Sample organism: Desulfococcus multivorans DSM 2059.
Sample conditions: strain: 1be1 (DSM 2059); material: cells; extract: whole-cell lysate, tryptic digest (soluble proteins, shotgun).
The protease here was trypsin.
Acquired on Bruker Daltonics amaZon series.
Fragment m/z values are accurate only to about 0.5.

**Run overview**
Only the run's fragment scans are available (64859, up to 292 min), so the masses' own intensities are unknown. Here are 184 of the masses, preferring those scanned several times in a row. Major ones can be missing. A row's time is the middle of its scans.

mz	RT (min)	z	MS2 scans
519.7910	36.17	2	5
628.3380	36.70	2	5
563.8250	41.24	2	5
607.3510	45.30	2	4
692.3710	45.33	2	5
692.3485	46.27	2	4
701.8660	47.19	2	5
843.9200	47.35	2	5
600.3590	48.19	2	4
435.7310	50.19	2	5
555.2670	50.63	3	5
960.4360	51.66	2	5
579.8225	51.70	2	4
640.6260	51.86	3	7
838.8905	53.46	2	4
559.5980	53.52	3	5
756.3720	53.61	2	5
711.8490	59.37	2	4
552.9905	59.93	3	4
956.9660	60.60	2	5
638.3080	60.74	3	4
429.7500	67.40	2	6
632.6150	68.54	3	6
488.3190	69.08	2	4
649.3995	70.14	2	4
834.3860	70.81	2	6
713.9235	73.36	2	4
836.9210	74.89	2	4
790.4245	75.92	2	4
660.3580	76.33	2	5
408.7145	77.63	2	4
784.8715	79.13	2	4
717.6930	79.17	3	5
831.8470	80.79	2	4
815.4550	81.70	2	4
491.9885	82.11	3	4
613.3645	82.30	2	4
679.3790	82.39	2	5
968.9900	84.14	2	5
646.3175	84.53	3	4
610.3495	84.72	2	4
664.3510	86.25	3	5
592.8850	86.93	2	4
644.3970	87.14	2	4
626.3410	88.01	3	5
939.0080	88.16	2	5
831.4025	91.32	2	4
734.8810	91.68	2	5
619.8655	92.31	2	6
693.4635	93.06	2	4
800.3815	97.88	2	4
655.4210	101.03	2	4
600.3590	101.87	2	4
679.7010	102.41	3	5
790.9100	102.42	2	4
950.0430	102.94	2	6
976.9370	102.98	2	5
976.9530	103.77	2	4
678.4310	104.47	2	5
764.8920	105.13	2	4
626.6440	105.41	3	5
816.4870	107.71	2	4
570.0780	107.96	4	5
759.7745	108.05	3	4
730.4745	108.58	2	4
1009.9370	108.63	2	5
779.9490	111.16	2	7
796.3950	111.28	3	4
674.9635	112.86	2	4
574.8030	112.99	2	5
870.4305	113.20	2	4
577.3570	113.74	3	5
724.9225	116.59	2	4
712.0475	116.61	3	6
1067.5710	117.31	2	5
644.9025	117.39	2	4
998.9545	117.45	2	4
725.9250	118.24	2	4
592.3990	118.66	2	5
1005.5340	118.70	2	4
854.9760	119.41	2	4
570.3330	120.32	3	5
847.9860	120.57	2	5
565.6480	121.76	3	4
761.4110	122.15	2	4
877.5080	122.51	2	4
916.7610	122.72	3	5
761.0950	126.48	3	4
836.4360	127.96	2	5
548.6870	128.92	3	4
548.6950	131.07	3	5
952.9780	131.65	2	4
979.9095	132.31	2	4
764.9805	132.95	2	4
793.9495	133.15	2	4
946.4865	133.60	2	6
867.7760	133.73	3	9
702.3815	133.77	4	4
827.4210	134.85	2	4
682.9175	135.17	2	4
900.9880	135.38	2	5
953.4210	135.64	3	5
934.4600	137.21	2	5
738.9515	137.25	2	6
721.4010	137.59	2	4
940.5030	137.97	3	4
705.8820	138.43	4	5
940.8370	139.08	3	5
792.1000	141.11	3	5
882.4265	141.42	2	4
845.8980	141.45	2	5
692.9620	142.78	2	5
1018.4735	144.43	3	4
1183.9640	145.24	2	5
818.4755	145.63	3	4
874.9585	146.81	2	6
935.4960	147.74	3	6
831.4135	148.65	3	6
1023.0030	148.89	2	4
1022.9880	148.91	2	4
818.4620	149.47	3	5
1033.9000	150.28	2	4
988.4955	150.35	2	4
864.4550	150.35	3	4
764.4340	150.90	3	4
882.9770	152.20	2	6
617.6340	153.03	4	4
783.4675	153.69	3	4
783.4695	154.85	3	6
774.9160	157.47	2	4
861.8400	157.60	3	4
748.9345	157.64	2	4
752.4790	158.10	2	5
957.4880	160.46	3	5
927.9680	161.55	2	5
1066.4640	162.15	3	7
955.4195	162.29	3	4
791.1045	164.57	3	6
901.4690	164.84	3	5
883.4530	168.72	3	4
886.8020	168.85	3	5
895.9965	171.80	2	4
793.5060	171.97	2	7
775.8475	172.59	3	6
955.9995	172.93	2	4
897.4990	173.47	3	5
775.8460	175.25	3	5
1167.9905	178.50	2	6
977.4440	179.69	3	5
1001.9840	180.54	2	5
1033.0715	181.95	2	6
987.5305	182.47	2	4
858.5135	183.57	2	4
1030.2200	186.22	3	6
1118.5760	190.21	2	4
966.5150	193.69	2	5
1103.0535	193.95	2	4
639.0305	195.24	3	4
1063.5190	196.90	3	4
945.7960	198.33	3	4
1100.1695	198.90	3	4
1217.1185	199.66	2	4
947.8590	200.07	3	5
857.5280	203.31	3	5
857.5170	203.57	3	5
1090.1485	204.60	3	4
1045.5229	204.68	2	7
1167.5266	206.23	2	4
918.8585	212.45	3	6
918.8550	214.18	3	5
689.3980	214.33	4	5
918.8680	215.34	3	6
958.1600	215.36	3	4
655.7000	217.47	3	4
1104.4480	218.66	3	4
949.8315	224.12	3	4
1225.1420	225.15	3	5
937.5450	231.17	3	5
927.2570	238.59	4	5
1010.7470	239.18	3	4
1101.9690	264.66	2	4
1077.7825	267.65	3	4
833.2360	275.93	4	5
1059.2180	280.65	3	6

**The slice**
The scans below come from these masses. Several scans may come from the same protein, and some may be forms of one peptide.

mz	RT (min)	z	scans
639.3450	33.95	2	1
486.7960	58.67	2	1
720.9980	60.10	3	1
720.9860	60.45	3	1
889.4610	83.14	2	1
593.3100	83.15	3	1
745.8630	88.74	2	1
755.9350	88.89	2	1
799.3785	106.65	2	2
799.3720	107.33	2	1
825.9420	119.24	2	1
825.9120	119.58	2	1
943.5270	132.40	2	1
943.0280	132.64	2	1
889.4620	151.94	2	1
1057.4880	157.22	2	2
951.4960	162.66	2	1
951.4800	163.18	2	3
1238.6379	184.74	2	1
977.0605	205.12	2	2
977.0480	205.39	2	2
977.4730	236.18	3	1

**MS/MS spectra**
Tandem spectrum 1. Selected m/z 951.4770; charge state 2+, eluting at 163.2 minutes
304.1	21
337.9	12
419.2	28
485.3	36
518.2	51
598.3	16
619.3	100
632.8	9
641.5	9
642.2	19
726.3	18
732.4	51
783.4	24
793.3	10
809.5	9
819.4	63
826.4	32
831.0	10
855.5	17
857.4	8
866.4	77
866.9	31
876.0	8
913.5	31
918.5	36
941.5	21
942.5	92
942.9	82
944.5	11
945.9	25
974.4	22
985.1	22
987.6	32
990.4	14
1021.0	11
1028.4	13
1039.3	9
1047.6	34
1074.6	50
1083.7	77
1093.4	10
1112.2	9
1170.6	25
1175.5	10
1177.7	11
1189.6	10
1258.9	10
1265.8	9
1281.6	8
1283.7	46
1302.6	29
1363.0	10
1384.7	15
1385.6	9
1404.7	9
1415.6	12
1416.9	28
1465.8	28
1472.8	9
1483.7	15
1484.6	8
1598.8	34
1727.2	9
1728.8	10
Ion assignments: 304.1 = y2, 419.2 = y3, 518.2 = y4, 619.3 = y5, 732.4 = y6, 819.4 = y7, 918.5 = y8, 1047.6 = y9, 1404.7 = y12, 866.4 = y15²⁺, 726.3 = b7, 855.5 = b8, 1083.7 = b10, 1170.6 = b11, 1283.7 = b12, 1384.7 = b13, 1483.7 = b14, 1598.8 = b15, 857.4 = y15-H2O²⁺, 1465.8 = b14-H2O, 942.5 = precursor-H2O²⁺, 1385.6 = b13 isotope, 1484.6 = b14 isotope
Likeliest peptide: GIPMVDLEEVSLTVDER (very strong, 99%)

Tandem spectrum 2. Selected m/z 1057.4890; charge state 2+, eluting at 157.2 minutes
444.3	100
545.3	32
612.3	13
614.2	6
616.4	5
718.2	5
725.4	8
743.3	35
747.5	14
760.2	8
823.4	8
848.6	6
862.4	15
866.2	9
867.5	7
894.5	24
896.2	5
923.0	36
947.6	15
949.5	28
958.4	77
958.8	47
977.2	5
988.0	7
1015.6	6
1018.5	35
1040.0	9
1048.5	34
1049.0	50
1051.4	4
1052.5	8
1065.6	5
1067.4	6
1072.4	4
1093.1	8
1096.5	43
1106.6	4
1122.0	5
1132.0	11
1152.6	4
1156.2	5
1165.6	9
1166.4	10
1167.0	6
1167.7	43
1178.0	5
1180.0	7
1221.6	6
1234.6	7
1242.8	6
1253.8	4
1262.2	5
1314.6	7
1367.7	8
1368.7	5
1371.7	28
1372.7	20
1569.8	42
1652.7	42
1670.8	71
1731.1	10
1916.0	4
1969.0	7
Ion assignments: 444.3 = y4, 545.3 = y5, 616.4 = y6, 747.5 = y7, 862.4 = y8, 949.5 = y9, 1096.5 = y10, 1167.7 = y11, 1314.6 = y12, 1371.7 = y13, 866.2 = y16²⁺, 894.5 = y17²⁺, 923.0 = y18²⁺, 1916.0 = y19, 958.4 = y19²⁺, 612.3 = b7, 743.3 = b8, 947.6 = b10, 1018.5 = b11, 1165.6 = b12, 1367.7 = b14, 1569.8 = b16, 1670.8 = b17, 725.4 = b8-H2O, 1234.6 = b13-H2O, 1652.7 = b17-H2O, 1049.0 = precursor-H2O²⁺, 1368.7 = b14 isotope, 1372.7 = y13 isotope
Likeliest peptide: VVAGGPMMGFAFSDMATPVTK (very strong, 99%)

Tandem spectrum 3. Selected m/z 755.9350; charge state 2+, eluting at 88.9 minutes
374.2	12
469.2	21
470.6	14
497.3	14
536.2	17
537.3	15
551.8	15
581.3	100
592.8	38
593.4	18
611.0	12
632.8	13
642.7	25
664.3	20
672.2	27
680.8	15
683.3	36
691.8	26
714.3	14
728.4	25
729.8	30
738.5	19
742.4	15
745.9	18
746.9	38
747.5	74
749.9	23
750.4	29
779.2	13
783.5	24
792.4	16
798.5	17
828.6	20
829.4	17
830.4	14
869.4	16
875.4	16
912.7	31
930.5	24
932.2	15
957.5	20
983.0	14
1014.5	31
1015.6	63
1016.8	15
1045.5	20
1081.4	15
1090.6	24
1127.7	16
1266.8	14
Ion assignments: 581.3 = y5, 728.4 = y6, 829.4 = y7, 957.5 = y9, 1014.5 = y10, 1127.7 = y11, 592.8 = y12²⁺, 497.3 = b6, 783.5 = b10, 930.5 = b11, 536.2 = b7-H2O, 664.3 = b9-H2O, 469.2 = a6, 746.9 = precursor-H2O²⁺
Likeliest peptide: AGVVGLGGATFPTHVK (very strong, 99%)

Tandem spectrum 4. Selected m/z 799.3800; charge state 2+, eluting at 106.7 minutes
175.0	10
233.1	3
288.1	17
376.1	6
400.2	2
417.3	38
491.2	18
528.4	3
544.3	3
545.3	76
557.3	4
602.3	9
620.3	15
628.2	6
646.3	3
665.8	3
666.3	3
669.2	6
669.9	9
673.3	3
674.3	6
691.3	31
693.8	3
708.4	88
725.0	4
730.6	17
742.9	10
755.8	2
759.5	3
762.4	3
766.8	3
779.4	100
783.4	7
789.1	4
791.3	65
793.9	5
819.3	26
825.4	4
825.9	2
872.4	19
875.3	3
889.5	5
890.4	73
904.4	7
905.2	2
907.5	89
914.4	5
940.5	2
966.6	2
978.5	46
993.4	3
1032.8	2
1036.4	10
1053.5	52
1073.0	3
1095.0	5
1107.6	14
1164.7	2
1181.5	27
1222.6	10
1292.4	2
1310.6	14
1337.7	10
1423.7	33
Ion assignments: 175.0 = y1, 288.1 = y2, 417.3 = y3, 545.3 = y4, 708.4 = y5, 779.4 = y6, 907.5 = y7, 978.5 = y8, 1107.6 = y9, 1222.6 = y10, 1337.7 = y11, 669.2 = y11²⁺, 742.9 = y12²⁺, 376.1 = b3, 491.2 = b4, 620.3 = b5, 691.3 = b6, 819.3 = b7, 890.4 = b8, 1053.5 = b9, 1181.5 = b10, 1310.6 = b11, 1423.7 = b12, 400.2 = y3-NH3, 528.4 = y4-NH3, 762.4 = y6-NH3, 889.5 = y7-H2O, 602.3 = b5-H2O, 673.3 = b6-H2O, 674.3 = b6-NH3, 872.4 = b8-H2O, 1036.4 = b9-NH3, 233.1 = a2
Likeliest peptide: LFDDEAQAYQELR (very strong, 99%)

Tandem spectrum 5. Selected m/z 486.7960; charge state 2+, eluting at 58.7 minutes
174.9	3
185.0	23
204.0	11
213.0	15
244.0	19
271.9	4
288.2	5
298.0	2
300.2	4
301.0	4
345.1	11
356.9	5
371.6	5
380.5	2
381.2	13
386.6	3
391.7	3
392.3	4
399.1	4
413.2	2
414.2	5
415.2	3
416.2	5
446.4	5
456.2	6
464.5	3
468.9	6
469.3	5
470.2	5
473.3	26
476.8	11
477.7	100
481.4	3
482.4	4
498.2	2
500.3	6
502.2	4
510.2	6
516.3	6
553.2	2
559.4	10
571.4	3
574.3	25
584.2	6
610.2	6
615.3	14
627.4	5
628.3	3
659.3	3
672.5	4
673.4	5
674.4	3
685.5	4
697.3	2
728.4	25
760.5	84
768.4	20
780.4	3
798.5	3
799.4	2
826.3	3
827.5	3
Ion assignments: 288.2 = y2, 345.1 = y3, 416.2 = y4, 473.3 = y5, 574.3 = y6, 673.4 = y7, 760.5 = y8, 213.0 = b2, 300.2 = b3, 500.3 = b5, 685.5 = b8, 798.5 = b9, 381.2 = b4-H2O, 780.4 = b9-H2O, 477.7 = precursor-H2O²⁺, 674.4 = y7 isotope
Likeliest peptide: VISVTGAGIR (very strong, 99%)

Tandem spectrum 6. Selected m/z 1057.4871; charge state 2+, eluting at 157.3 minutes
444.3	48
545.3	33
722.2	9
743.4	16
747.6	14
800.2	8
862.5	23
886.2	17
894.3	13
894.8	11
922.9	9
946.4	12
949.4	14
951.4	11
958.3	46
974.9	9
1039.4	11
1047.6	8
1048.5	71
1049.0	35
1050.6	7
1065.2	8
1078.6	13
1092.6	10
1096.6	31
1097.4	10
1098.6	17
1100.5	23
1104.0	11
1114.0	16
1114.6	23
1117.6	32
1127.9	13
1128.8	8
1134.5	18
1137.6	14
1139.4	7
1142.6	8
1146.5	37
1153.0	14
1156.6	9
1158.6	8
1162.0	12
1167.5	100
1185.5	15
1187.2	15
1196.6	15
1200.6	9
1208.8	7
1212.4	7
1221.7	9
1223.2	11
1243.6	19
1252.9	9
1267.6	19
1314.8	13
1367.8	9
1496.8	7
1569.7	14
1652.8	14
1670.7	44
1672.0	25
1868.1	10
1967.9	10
The same precursor as scan 2 and at about the same time. Recurring here: scan 2's y8, y9, y10, y11, y12, y17²⁺, y18²⁺ and y19²⁺.
Ion assignments: 444.3 = y4, 545.3 = y5, 747.6 = y7, 862.5 = y8, 949.4 = y9, 1096.6 = y10, 1167.5 = y11, 1314.8 = y12, 894.8 = y17²⁺, 922.9 = y18²⁺, 958.3 = y19²⁺, 743.4 = b8, 800.2 = b9, 1367.8 = b14, 1569.7 = b16, 1670.7 = b17, 1967.9 = b20, 1078.6 = y10-H2O, 1652.8 = b17-H2O, 1137.6 = a12, 1048.5 = precursor-H2O²⁺, 1097.4 = y10 isotope
Likeliest peptide: VVAGGPMMGFAFSDMATPVTK (very strong, 99%)

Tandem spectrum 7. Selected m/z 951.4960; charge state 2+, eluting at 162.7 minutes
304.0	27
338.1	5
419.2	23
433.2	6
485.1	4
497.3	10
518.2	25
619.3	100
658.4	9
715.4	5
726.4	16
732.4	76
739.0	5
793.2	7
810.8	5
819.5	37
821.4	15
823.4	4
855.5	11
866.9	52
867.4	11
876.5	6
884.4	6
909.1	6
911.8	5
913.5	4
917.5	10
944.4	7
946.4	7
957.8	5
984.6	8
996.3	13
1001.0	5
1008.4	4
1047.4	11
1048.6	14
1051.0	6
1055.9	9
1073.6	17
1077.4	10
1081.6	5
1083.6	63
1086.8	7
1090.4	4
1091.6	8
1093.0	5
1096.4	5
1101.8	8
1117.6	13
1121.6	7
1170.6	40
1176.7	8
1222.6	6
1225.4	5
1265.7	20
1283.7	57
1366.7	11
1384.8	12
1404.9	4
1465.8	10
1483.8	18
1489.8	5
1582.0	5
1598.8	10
The same precursor as scan 1. The peaks in common include scan 1's b15, y2, y3, y4, y5, y6, y7 and y15²⁺.
Ion assignments: 304.0 = y2, 419.2 = y3, 518.2 = y4, 619.3 = y5, 732.4 = y6, 819.5 = y7, 1176.7 = y10, 866.9 = y15²⁺, 726.4 = b7, 855.5 = b8, 984.6 = b9, 1083.6 = b10, 1170.6 = b11, 1283.7 = b12, 1384.8 = b13, 1483.8 = b14, 1598.8 = b15, 715.4 = y6-NH3, 1265.7 = b12-H2O, 1366.7 = b13-H2O, 1465.8 = b14-H2O
Likeliest peptide: GIPMVDLEEVSLTVDER (very strong, 99%)

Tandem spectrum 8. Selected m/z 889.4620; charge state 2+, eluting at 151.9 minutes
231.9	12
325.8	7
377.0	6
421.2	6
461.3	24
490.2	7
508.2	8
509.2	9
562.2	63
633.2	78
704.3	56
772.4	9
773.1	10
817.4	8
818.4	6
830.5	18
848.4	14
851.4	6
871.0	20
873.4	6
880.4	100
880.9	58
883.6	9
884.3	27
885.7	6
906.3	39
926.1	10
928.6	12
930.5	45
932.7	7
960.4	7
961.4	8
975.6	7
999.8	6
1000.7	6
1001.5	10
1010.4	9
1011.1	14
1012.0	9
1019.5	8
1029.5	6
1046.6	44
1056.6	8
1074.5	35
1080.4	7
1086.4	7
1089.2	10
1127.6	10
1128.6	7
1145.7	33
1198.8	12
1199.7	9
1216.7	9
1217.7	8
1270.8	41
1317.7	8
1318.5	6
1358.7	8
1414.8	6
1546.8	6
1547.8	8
Ion assignments: 461.3 = y4, 562.2 = y5, 633.2 = y6, 704.3 = y7, 817.4 = y8, 930.5 = y9, 1029.5 = y10, 1086.4 = y11, 1270.8 = y13, 772.4 = y15²⁺, 421.2 = b3, 508.2 = b4, 848.4 = b8, 961.4 = b9, 1074.5 = b10, 1145.7 = b11, 1216.7 = b12, 1317.7 = b13, 1546.8 = b15, 490.2 = b4-H2O, 830.5 = b8-H2O, 1056.6 = b10-H2O, 1127.6 = b11-H2O, 1198.8 = b12-H2O, 1414.8 = b14-NH3, 1046.6 = a10, 880.4 = precursor-H2O²⁺, 1199.7 = b12-H2O isotope, 1217.7 = b12 isotope, 1318.5 = b13 isotope
Likeliest peptide: FSWSPSGVLLAATNDGR (very strong, 99%)

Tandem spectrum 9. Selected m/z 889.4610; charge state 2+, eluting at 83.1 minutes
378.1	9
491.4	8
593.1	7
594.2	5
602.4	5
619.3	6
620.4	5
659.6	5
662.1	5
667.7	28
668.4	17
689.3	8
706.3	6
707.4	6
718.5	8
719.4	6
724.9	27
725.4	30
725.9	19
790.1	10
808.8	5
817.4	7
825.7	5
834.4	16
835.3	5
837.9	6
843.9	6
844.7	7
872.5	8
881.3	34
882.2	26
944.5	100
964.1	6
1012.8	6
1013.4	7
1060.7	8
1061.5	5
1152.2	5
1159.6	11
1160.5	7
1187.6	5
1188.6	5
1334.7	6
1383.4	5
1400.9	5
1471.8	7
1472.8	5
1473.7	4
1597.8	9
Ion assignments: 378.1 = y3, 491.4 = y4, 619.3 = y5, 718.5 = y6, 944.5 = y8, 667.7 = y11²⁺, 724.9 = y12²⁺, 706.3 = b6, 834.4 = b7, 1159.6 = b10, 1471.8 = b13, 602.4 = y5-NH3, 689.3 = b6-NH3, 817.4 = b7-NH3, 881.3 = precursor-NH3²⁺, 835.3 = b7 isotope, 1160.5 = b10 isotope, 1472.8 = b13 isotope
Likeliest peptide: SLEDFNKPEVQIAC[Carbamidomethyl]K (very strong, 99%)

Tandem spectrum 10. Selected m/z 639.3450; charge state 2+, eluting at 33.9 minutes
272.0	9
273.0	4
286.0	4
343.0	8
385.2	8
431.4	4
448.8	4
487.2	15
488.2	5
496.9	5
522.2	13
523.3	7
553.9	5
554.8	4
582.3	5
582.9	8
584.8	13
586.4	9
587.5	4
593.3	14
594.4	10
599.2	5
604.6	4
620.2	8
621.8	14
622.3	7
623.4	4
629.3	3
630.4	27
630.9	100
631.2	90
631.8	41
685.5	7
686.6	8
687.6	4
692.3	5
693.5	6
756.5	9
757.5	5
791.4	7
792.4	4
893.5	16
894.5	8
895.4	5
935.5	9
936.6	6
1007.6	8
Ion assignments: 272.0 = y2, 487.2 = y5, 586.4 = y6, 685.5 = y7, 756.5 = y8, 893.5 = y9, 496.9 = y10²⁺, 553.9 = y11²⁺, 582.3 = y12²⁺, 286.0 = b3, 385.2 = b4, 522.2 = b5, 593.3 = b6, 692.3 = b7, 791.4 = b8, 935.5 = b10, 630.4 = precursor-H2O²⁺, 631.2 = precursor-NH3²⁺, 488.2 = y5 isotope, 587.5 = y6 isotope, 757.5 = y8 isotope, 792.4 = b8 isotope, 894.5 = y9 isotope, 936.6 = b10 isotope
Likeliest peptide: NGNVHAVVGSAPR (very strong, 99%)

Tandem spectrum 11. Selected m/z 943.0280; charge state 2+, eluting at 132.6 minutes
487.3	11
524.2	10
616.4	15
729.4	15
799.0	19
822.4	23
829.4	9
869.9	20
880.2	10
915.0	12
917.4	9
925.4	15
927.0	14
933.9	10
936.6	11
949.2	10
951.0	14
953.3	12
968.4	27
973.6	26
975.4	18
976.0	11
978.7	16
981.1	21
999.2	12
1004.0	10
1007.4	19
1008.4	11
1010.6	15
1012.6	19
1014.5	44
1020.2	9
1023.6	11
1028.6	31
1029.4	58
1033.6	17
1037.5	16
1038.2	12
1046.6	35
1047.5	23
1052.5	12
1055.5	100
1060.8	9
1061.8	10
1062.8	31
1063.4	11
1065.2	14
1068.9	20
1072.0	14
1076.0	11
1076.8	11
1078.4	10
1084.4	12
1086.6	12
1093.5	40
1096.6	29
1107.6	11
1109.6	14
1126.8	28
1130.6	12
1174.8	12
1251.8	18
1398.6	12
Ion assignments: 487.3 = y4, 616.4 = y5, 729.4 = y6, 917.4 = y8, 1046.6 = y9, 968.4 = b8, 1055.5 = b9, 1398.6 = b12, 1037.5 = b9-H2O, 822.4 = b7-NH3 or y14²⁺, 933.9 = precursor-H2O²⁺, 1047.5 = y9 isotope
Likeliest peptide: LQQELVQESTLEQVLK (very strong, 99%)

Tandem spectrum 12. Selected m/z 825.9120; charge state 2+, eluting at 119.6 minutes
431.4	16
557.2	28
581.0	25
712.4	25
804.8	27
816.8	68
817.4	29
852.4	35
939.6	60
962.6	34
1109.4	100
Ion assignments: 431.4 = y4, 852.4 = y7, 939.6 = y8, 1109.4 = y10, 712.4 = b7, 962.6 = b9, 816.8 = precursor-H2O²⁺
Likeliest peptide: LSDLLGLSYEEAGQR (strong, 90%)

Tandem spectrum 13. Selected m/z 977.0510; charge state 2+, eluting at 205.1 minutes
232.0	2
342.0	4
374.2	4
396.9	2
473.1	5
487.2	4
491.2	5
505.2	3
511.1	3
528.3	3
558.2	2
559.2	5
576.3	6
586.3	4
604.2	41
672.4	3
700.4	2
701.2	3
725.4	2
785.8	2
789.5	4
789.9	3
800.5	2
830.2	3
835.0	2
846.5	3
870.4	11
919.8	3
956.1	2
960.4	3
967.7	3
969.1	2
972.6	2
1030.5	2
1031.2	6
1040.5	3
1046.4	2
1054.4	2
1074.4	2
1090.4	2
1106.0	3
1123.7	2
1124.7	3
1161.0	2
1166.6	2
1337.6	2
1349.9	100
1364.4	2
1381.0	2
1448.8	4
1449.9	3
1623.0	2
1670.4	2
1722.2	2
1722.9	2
Ion assignments: 800.5 = y8, 1123.7 = y11, 1349.9 = y13, 1448.8 = y14, 789.5 = y15²⁺, 505.2 = b4, 604.2 = b5, 701.2 = b6, 830.2 = b7, 1040.5 = b9, 487.2 = b4-H2O, 586.3 = b5-H2O, 576.3 = a5, 1449.9 = y14 isotope
Likeliest peptide: MMIEVPEPIITGALLLGR (very strong, 99%)

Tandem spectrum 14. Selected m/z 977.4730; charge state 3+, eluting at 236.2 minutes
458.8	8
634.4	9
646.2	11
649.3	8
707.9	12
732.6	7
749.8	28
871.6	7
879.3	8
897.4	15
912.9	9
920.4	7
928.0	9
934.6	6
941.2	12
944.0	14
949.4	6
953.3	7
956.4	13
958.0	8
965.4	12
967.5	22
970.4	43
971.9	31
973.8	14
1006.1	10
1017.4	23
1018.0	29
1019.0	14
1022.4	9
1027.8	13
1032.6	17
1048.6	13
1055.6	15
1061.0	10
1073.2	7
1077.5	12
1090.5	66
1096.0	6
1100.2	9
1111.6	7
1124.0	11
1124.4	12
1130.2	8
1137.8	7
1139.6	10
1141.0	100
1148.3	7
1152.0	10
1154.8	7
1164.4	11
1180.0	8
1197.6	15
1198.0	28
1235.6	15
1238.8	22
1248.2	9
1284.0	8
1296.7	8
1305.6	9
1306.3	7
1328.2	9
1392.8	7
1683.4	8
Ion assignments: 646.2 = y5, 1048.6 = y9, 749.8 = y13²⁺, 1017.4 = y17²⁺, 1090.5 = y18²⁺, 1141.0 = y19²⁺, 1198.0 = y20²⁺, 1248.2 = y21²⁺, 1305.6 = y22²⁺, 649.3 = b6, 897.4 = b8, 1235.6 = b21²⁺, 934.6 = y16-H2O²⁺, 1296.7 = y22-H2O²⁺, 879.3 = b8-H2O
Likeliest peptide: GDFDTLTFFNSWITHVTDEGWLAEK with an M+1 precursor (strong, 90%)

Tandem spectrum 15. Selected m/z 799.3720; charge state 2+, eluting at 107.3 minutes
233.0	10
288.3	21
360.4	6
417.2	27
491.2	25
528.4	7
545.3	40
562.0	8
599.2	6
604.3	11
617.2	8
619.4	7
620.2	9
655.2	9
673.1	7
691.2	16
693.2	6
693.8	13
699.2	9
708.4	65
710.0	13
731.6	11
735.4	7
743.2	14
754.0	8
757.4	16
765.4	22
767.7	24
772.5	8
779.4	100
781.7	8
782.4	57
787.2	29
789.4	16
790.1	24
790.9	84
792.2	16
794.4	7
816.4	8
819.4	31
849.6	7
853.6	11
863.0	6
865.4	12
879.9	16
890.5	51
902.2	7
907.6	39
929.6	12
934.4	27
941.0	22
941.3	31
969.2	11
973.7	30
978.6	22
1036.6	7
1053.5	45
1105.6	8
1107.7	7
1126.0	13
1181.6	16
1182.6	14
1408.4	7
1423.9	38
The same precursor as scan 4. The peaks in common include scan 4's y3, y4, y5, y6, y7, y8, y9 and y12²⁺.
Ion assignments: 288.3 = y2, 417.2 = y3, 545.3 = y4, 708.4 = y5, 779.4 = y6, 907.6 = y7, 978.6 = y8, 1107.7 = y9, 743.2 = y12²⁺, 491.2 = b4, 620.2 = b5, 691.2 = b6, 819.4 = b7, 890.5 = b8, 1053.5 = b9, 1181.6 = b10, 1423.9 = b12, 528.4 = y4-NH3, 1036.6 = b9-NH3, 233.0 = a2, 790.9 = precursor-H2O²⁺, 1182.6 = b10 isotope
Likeliest peptide: LFDDEAQAYQELR (very strong, 99%)

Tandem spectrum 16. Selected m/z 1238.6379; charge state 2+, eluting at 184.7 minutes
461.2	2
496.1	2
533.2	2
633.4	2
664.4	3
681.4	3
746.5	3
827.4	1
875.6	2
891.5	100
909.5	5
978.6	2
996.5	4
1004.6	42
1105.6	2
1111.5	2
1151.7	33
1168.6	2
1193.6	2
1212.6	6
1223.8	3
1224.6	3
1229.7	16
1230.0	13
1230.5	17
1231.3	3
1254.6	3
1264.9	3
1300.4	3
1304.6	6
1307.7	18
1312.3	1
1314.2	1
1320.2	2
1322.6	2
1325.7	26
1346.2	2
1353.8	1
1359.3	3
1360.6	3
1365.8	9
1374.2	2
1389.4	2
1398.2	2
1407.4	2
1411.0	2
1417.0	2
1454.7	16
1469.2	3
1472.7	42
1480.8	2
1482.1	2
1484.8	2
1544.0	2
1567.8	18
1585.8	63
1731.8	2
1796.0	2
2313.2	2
Ion assignments: 681.4 = y6, 891.5 = y8, 1004.6 = y9, 1151.7 = y10, 1264.9 = y11, 1365.8 = y12, 1567.8 = y14, 461.2 = b4, 746.5 = b7, 909.5 = b8, 996.5 = b9, 1111.5 = b10, 1212.6 = b11, 1325.7 = b12, 1472.7 = b13, 1585.8 = b14, 1796.0 = b16, 664.4 = y6-NH3, 1307.7 = b12-H2O, 1454.7 = b13-H2O, 2313.2 = b21-NH3, 1229.7 = precursor-H2O²⁺, 1230.5 = precursor-NH3²⁺
Likeliest peptide: PAYETLAYSDTLFLPIQGTFTK (very strong, 99%)

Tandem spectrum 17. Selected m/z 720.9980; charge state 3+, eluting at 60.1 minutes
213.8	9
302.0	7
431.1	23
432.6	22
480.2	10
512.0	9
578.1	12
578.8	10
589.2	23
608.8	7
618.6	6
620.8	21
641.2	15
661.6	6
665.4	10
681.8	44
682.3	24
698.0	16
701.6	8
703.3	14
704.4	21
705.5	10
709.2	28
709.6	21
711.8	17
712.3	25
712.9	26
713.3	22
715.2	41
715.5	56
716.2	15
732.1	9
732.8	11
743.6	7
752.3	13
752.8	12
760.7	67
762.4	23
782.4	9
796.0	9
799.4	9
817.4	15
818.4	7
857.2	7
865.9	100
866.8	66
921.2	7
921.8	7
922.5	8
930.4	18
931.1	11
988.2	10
Ion assignments: 704.4 = y6, 432.6 = y7²⁺, 681.8 = y12²⁺, 760.7 = y14²⁺, 817.4 = y15²⁺, 865.9 = y16²⁺, 930.4 = y17²⁺, 620.8 = y17³⁺, 988.2 = y18²⁺, 302.0 = b2, 431.1 = b3, 641.2 = b5, 799.4 = b7, 921.2 = y17-H2O²⁺, 589.2 = y10²⁺ or y5-H2O, 715.2 = precursor-H2O³⁺, 705.5 = y6 isotope
Likeliest peptide: WDEPLGTGKPESC[Carbamidomethyl]PAC[Carbamidomethyl]NSR (very strong, 99%)

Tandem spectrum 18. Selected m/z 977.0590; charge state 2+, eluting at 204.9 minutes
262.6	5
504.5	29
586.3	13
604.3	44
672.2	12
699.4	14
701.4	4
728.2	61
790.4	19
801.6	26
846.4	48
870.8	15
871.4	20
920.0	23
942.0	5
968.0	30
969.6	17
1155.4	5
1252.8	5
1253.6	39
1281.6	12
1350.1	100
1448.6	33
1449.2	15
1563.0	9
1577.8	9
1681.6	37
The same precursor as scan 13 and at about the same time. Shared peaks include that scan's b5, b6, y13 and y14.
Ion assignments: 699.4 = y7, 1252.8 = y12, 1350.1 = y13, 1448.6 = y14, 1577.8 = y15, 846.4 = y16²⁺, 604.3 = b5, 701.4 = b6, 586.3 = b5-H2O, 968.0 = precursor-H2O²⁺
Likeliest peptide: MMIEVPEPIITGALLLGR (strong, 90%)

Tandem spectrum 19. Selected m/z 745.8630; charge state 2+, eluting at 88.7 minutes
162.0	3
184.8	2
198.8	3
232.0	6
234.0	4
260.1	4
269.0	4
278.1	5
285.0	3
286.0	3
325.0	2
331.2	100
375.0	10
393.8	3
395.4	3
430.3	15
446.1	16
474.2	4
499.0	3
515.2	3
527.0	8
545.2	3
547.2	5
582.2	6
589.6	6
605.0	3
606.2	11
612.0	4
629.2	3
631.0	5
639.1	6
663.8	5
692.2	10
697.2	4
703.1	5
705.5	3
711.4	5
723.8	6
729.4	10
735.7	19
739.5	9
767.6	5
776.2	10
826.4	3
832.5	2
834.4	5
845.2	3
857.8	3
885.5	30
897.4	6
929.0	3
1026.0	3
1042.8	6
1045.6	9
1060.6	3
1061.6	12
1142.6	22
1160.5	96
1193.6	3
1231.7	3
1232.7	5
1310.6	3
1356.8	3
Ion assignments: 234.0 = y2, 331.2 = y3, 430.3 = y4, 885.5 = y8, 1045.6 = y9, 1231.7 = y11, 260.1 = b2, 375.0 = b3, 446.1 = b4, 606.2 = b5, 703.1 = b6, 834.4 = b7, 1061.6 = b9, 1160.5 = b10, 1142.6 = b10-H2O, 232.0 = a2
Likeliest peptide: C[Carbamidomethyl]VDAC[Carbamidomethyl]PMNLVPSK (very strong, 99%)

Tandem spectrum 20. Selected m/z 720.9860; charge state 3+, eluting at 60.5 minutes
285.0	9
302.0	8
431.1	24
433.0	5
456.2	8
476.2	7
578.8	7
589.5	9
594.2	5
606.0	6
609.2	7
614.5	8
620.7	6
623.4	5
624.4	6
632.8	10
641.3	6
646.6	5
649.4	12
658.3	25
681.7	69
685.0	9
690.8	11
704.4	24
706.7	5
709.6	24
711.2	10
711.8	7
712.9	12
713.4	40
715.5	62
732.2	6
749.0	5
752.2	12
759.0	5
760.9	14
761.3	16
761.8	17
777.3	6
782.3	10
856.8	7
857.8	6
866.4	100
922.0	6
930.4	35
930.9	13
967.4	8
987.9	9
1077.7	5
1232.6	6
The same precursor as scan 17 and at about the same time. Shared peaks include scan 17's b3, b5, y6, y12²⁺, y16²⁺, y17²⁺, y17³⁺ and y18²⁺.
Ion assignments: 704.4 = y6, 476.2 = y8²⁺, 589.5 = y10²⁺, 681.7 = y12²⁺, 732.2 = y13²⁺, 761.3 = y14²⁺, 866.4 = y16²⁺, 930.4 = y17²⁺, 620.7 = y17³⁺, 987.9 = y18²⁺, 302.0 = b2, 431.1 = b3, 641.3 = b5, 606.0 = b11²⁺, 649.4 = b12²⁺, 623.4 = b5-H2O, 967.4 = b9-NH3
Likeliest peptide: WDEPLGTGKPESC[Carbamidomethyl]PAC[Carbamidomethyl]NSR (very strong, 99%)

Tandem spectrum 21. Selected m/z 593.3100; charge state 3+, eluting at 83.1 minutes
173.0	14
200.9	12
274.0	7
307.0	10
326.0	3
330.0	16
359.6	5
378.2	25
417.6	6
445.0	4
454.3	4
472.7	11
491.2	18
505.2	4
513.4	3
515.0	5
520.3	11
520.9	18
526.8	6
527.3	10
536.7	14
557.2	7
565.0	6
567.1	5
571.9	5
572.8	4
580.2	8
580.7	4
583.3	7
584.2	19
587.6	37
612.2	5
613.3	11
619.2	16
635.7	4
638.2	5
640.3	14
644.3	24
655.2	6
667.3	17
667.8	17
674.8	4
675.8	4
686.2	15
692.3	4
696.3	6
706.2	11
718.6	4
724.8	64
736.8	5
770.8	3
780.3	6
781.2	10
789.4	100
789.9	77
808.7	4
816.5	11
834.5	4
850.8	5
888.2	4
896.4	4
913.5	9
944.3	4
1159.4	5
The same neutral mass as scan 9, in a different charge state and at about the same time. The peaks in common include that scan's b7, b10, y3, y4, y5, y8, y11²⁺ and y12²⁺.
Ion assignments: 307.0 = y2, 378.2 = y3, 491.2 = y4, 619.2 = y5, 359.6 = y6²⁺, 944.3 = y8, 472.7 = y8²⁺, 536.7 = y9²⁺, 667.8 = y11²⁺, 724.8 = y12²⁺, 789.4 = y13²⁺, 200.9 = b2, 330.0 = b3, 445.0 = b4, 706.2 = b6, 834.5 = b7, 417.6 = b7²⁺, 1159.4 = b10, 580.2 = b10²⁺, 644.3 = b11²⁺, 816.5 = b14²⁺, 173.0 = a2, 587.6 = precursor-H2O³⁺
Likeliest peptide: SLEDFNKPEVQIAC[Carbamidomethyl]K (very strong, 99%)

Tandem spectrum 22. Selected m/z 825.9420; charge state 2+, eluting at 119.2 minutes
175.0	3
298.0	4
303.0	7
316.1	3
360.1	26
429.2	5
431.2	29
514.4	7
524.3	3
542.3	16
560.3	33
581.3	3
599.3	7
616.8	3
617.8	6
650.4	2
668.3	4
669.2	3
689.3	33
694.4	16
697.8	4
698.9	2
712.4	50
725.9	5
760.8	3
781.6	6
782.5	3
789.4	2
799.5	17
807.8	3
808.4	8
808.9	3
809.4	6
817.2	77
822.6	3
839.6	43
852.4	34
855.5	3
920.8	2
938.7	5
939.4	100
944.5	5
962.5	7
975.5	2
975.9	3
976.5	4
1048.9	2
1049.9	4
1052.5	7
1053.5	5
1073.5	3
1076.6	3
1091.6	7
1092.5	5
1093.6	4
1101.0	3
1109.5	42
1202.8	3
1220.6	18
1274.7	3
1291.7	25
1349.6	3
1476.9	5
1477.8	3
Same precursor as scan 12 and at about the same time. Recurring here: scan 12's b7, b9, y4, y7, y8 and y10.
Ion assignments: 175.0 = y1, 303.0 = y2, 360.1 = y3, 431.2 = y4, 560.3 = y5, 689.3 = y6, 852.4 = y7, 939.4 = y8, 1052.5 = y9, 1109.5 = y10, 668.3 = y12²⁺, 725.9 = y13²⁺, 316.1 = b3, 429.2 = b4, 542.3 = b5, 599.3 = b6, 712.4 = b7, 799.5 = b8, 962.5 = b9, 1220.6 = b11, 1291.7 = b12, 524.3 = b5-H2O, 581.3 = b6-H2O, 694.4 = b7-H2O, 781.6 = b8-H2O, 944.5 = b9-H2O, 1073.5 = b10-H2O, 514.4 = a5, 817.2 = precursor-H2O²⁺, 782.5 = b8-H2O isotope, 1053.5 = y9 isotope
Likeliest peptide: LSDLLGLSYEEAGQR (very strong, 99%)

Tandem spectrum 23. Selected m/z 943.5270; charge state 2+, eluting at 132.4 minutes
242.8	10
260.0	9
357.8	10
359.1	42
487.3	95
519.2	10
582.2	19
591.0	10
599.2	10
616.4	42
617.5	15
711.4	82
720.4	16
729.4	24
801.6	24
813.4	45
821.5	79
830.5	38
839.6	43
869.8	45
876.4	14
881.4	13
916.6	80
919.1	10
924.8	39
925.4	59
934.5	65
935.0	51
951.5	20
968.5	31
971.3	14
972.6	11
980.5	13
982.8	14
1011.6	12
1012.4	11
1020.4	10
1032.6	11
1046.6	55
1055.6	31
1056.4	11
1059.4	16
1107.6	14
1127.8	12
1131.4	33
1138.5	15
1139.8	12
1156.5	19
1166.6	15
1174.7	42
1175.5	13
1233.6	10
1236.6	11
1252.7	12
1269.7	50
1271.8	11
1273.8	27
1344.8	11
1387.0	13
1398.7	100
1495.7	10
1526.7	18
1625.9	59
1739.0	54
Ion assignments: 359.1 = y3, 487.3 = y4, 616.4 = y5, 729.4 = y6, 830.5 = y7, 1046.6 = y9, 1174.7 = y10, 1273.8 = y11, 1387.0 = y12, 711.4 = b6, 839.6 = b7, 968.5 = b8, 1055.6 = b9, 1269.7 = b11, 1398.7 = b12, 1526.7 = b13, 1625.9 = b14, 1739.0 = b15, 821.5 = b7-H2O, 951.5 = b8-NH3, 1252.7 = b11-NH3, 813.4 = y7-NH3 or y14-H2O²⁺, 934.5 = precursor-H2O²⁺, 617.5 = y5 isotope, 1056.4 = b9 isotope, 1175.5 = y10 isotope
Likeliest peptide: LQQELVQESTLEQVLK with an M+1 precursor (very strong, 98%)

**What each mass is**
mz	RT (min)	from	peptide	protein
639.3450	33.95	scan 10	NGNVHAVVGSAPR	ABC-type transporter, periplasmic subunit family 3 (S7U0E3)
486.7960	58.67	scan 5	VISVTGAGIR	rnfC
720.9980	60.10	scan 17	WDEPLGTGKPESC[Carbamidomethyl]PAC[Carbamidomethyl]NSR	UPF0251 protein dsmv_3770 (S7VDR5)
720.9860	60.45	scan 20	WDEPLGTGKPESC[Carbamidomethyl]PAC[Carbamidomethyl]NSR	UPF0251 protein dsmv_3770 (S7VDR5)
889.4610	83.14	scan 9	SLEDFNKPEVQIAC[Carbamidomethyl]K	ABC-type transporter, periplasmic subunit family 3 (S7U0E3)
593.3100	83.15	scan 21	SLEDFNKPEVQIAC[Carbamidomethyl]K	ABC-type transporter, periplasmic subunit family 3 (S7U0E3)
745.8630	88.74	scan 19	C[Carbamidomethyl]VDAC[Carbamidomethyl]PMNLVPSK	rnfC
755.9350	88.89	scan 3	AGVVGLGGATFPTHVK	rnfC
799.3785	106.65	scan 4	LFDDEAQAYQELR	ABC-type transporter, periplasmic subunit family 3 (S7U0E3)
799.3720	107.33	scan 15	LFDDEAQAYQELR	ABC-type transporter, periplasmic subunit family 3 (S7U0E3)
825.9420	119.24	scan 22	LSDLLGLSYEEAGQR	UPF0251 protein dsmv_3770 (S7VDR5)
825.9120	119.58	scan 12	LSDLLGLSYEEAGQR	UPF0251 protein dsmv_3770 (S7VDR5)
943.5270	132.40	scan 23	LQQELVQESTLEQVLK with an M+1 precursor	ABC-type transporter, periplasmic subunit family 3 (S7U0E3)
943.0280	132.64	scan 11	LQQELVQESTLEQVLK	ABC-type transporter, periplasmic subunit family 3 (S7U0E3)
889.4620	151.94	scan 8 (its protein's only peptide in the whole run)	FSWSPSGVLLAATNDGR	Saccharopine dehydrogenase (S7V8E6) (rests on one peptide)
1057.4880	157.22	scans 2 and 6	VVAGGPMMGFAFSDMATPVTK	rnfC
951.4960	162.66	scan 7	GIPMVDLEEVSLTVDER	UPF0251 protein dsmv_3770 (S7VDR5)
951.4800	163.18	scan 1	GIPMVDLEEVSLTVDER	UPF0251 protein dsmv_3770 (S7VDR5)
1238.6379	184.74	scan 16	PAYETLAYSDTLFLPIQGTFTK	ABC-type transporter, periplasmic subunit family 3 (S7U0E3)
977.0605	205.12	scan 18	MMIEVPEPIITGALLLGR	rnfC
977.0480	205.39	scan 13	MMIEVPEPIITGALLLGR	rnfC
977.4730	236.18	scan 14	GDFDTLTFFNSWITHVTDEGWLAEK with an M+1 precursor	ABC-type transporter, periplasmic subunit family 3 (S7U0E3)

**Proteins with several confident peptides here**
- Scans 1, 7, 12, 17, 20 and 22: 3 peptides of UPF0251 protein dsmv_3770 (dsmv_3770, S7VDR5). These scans cover residues 23-39, 44-58 and 112-130 of its 137 residues.
- Scans 2, 3, 5, 6, 13, 18 and 19: 5 peptides of Ion-translocating oxidoreductase complex subunit C (rnfC, S7TC88). These scans cover residues 148-163, 192-209, 302-311, 341-361 and 388-400 of its 454 residues.
- Scans 4, 9, 10, 11, 14, 15, 16, 21 and 23: 6 peptides of ABC-type transporter, periplasmic subunit family 3 (dsmv_1479, S7U0E3). These scans cover residues 29-44, 147-161, 181-228 and 238-262 of its 277 residues.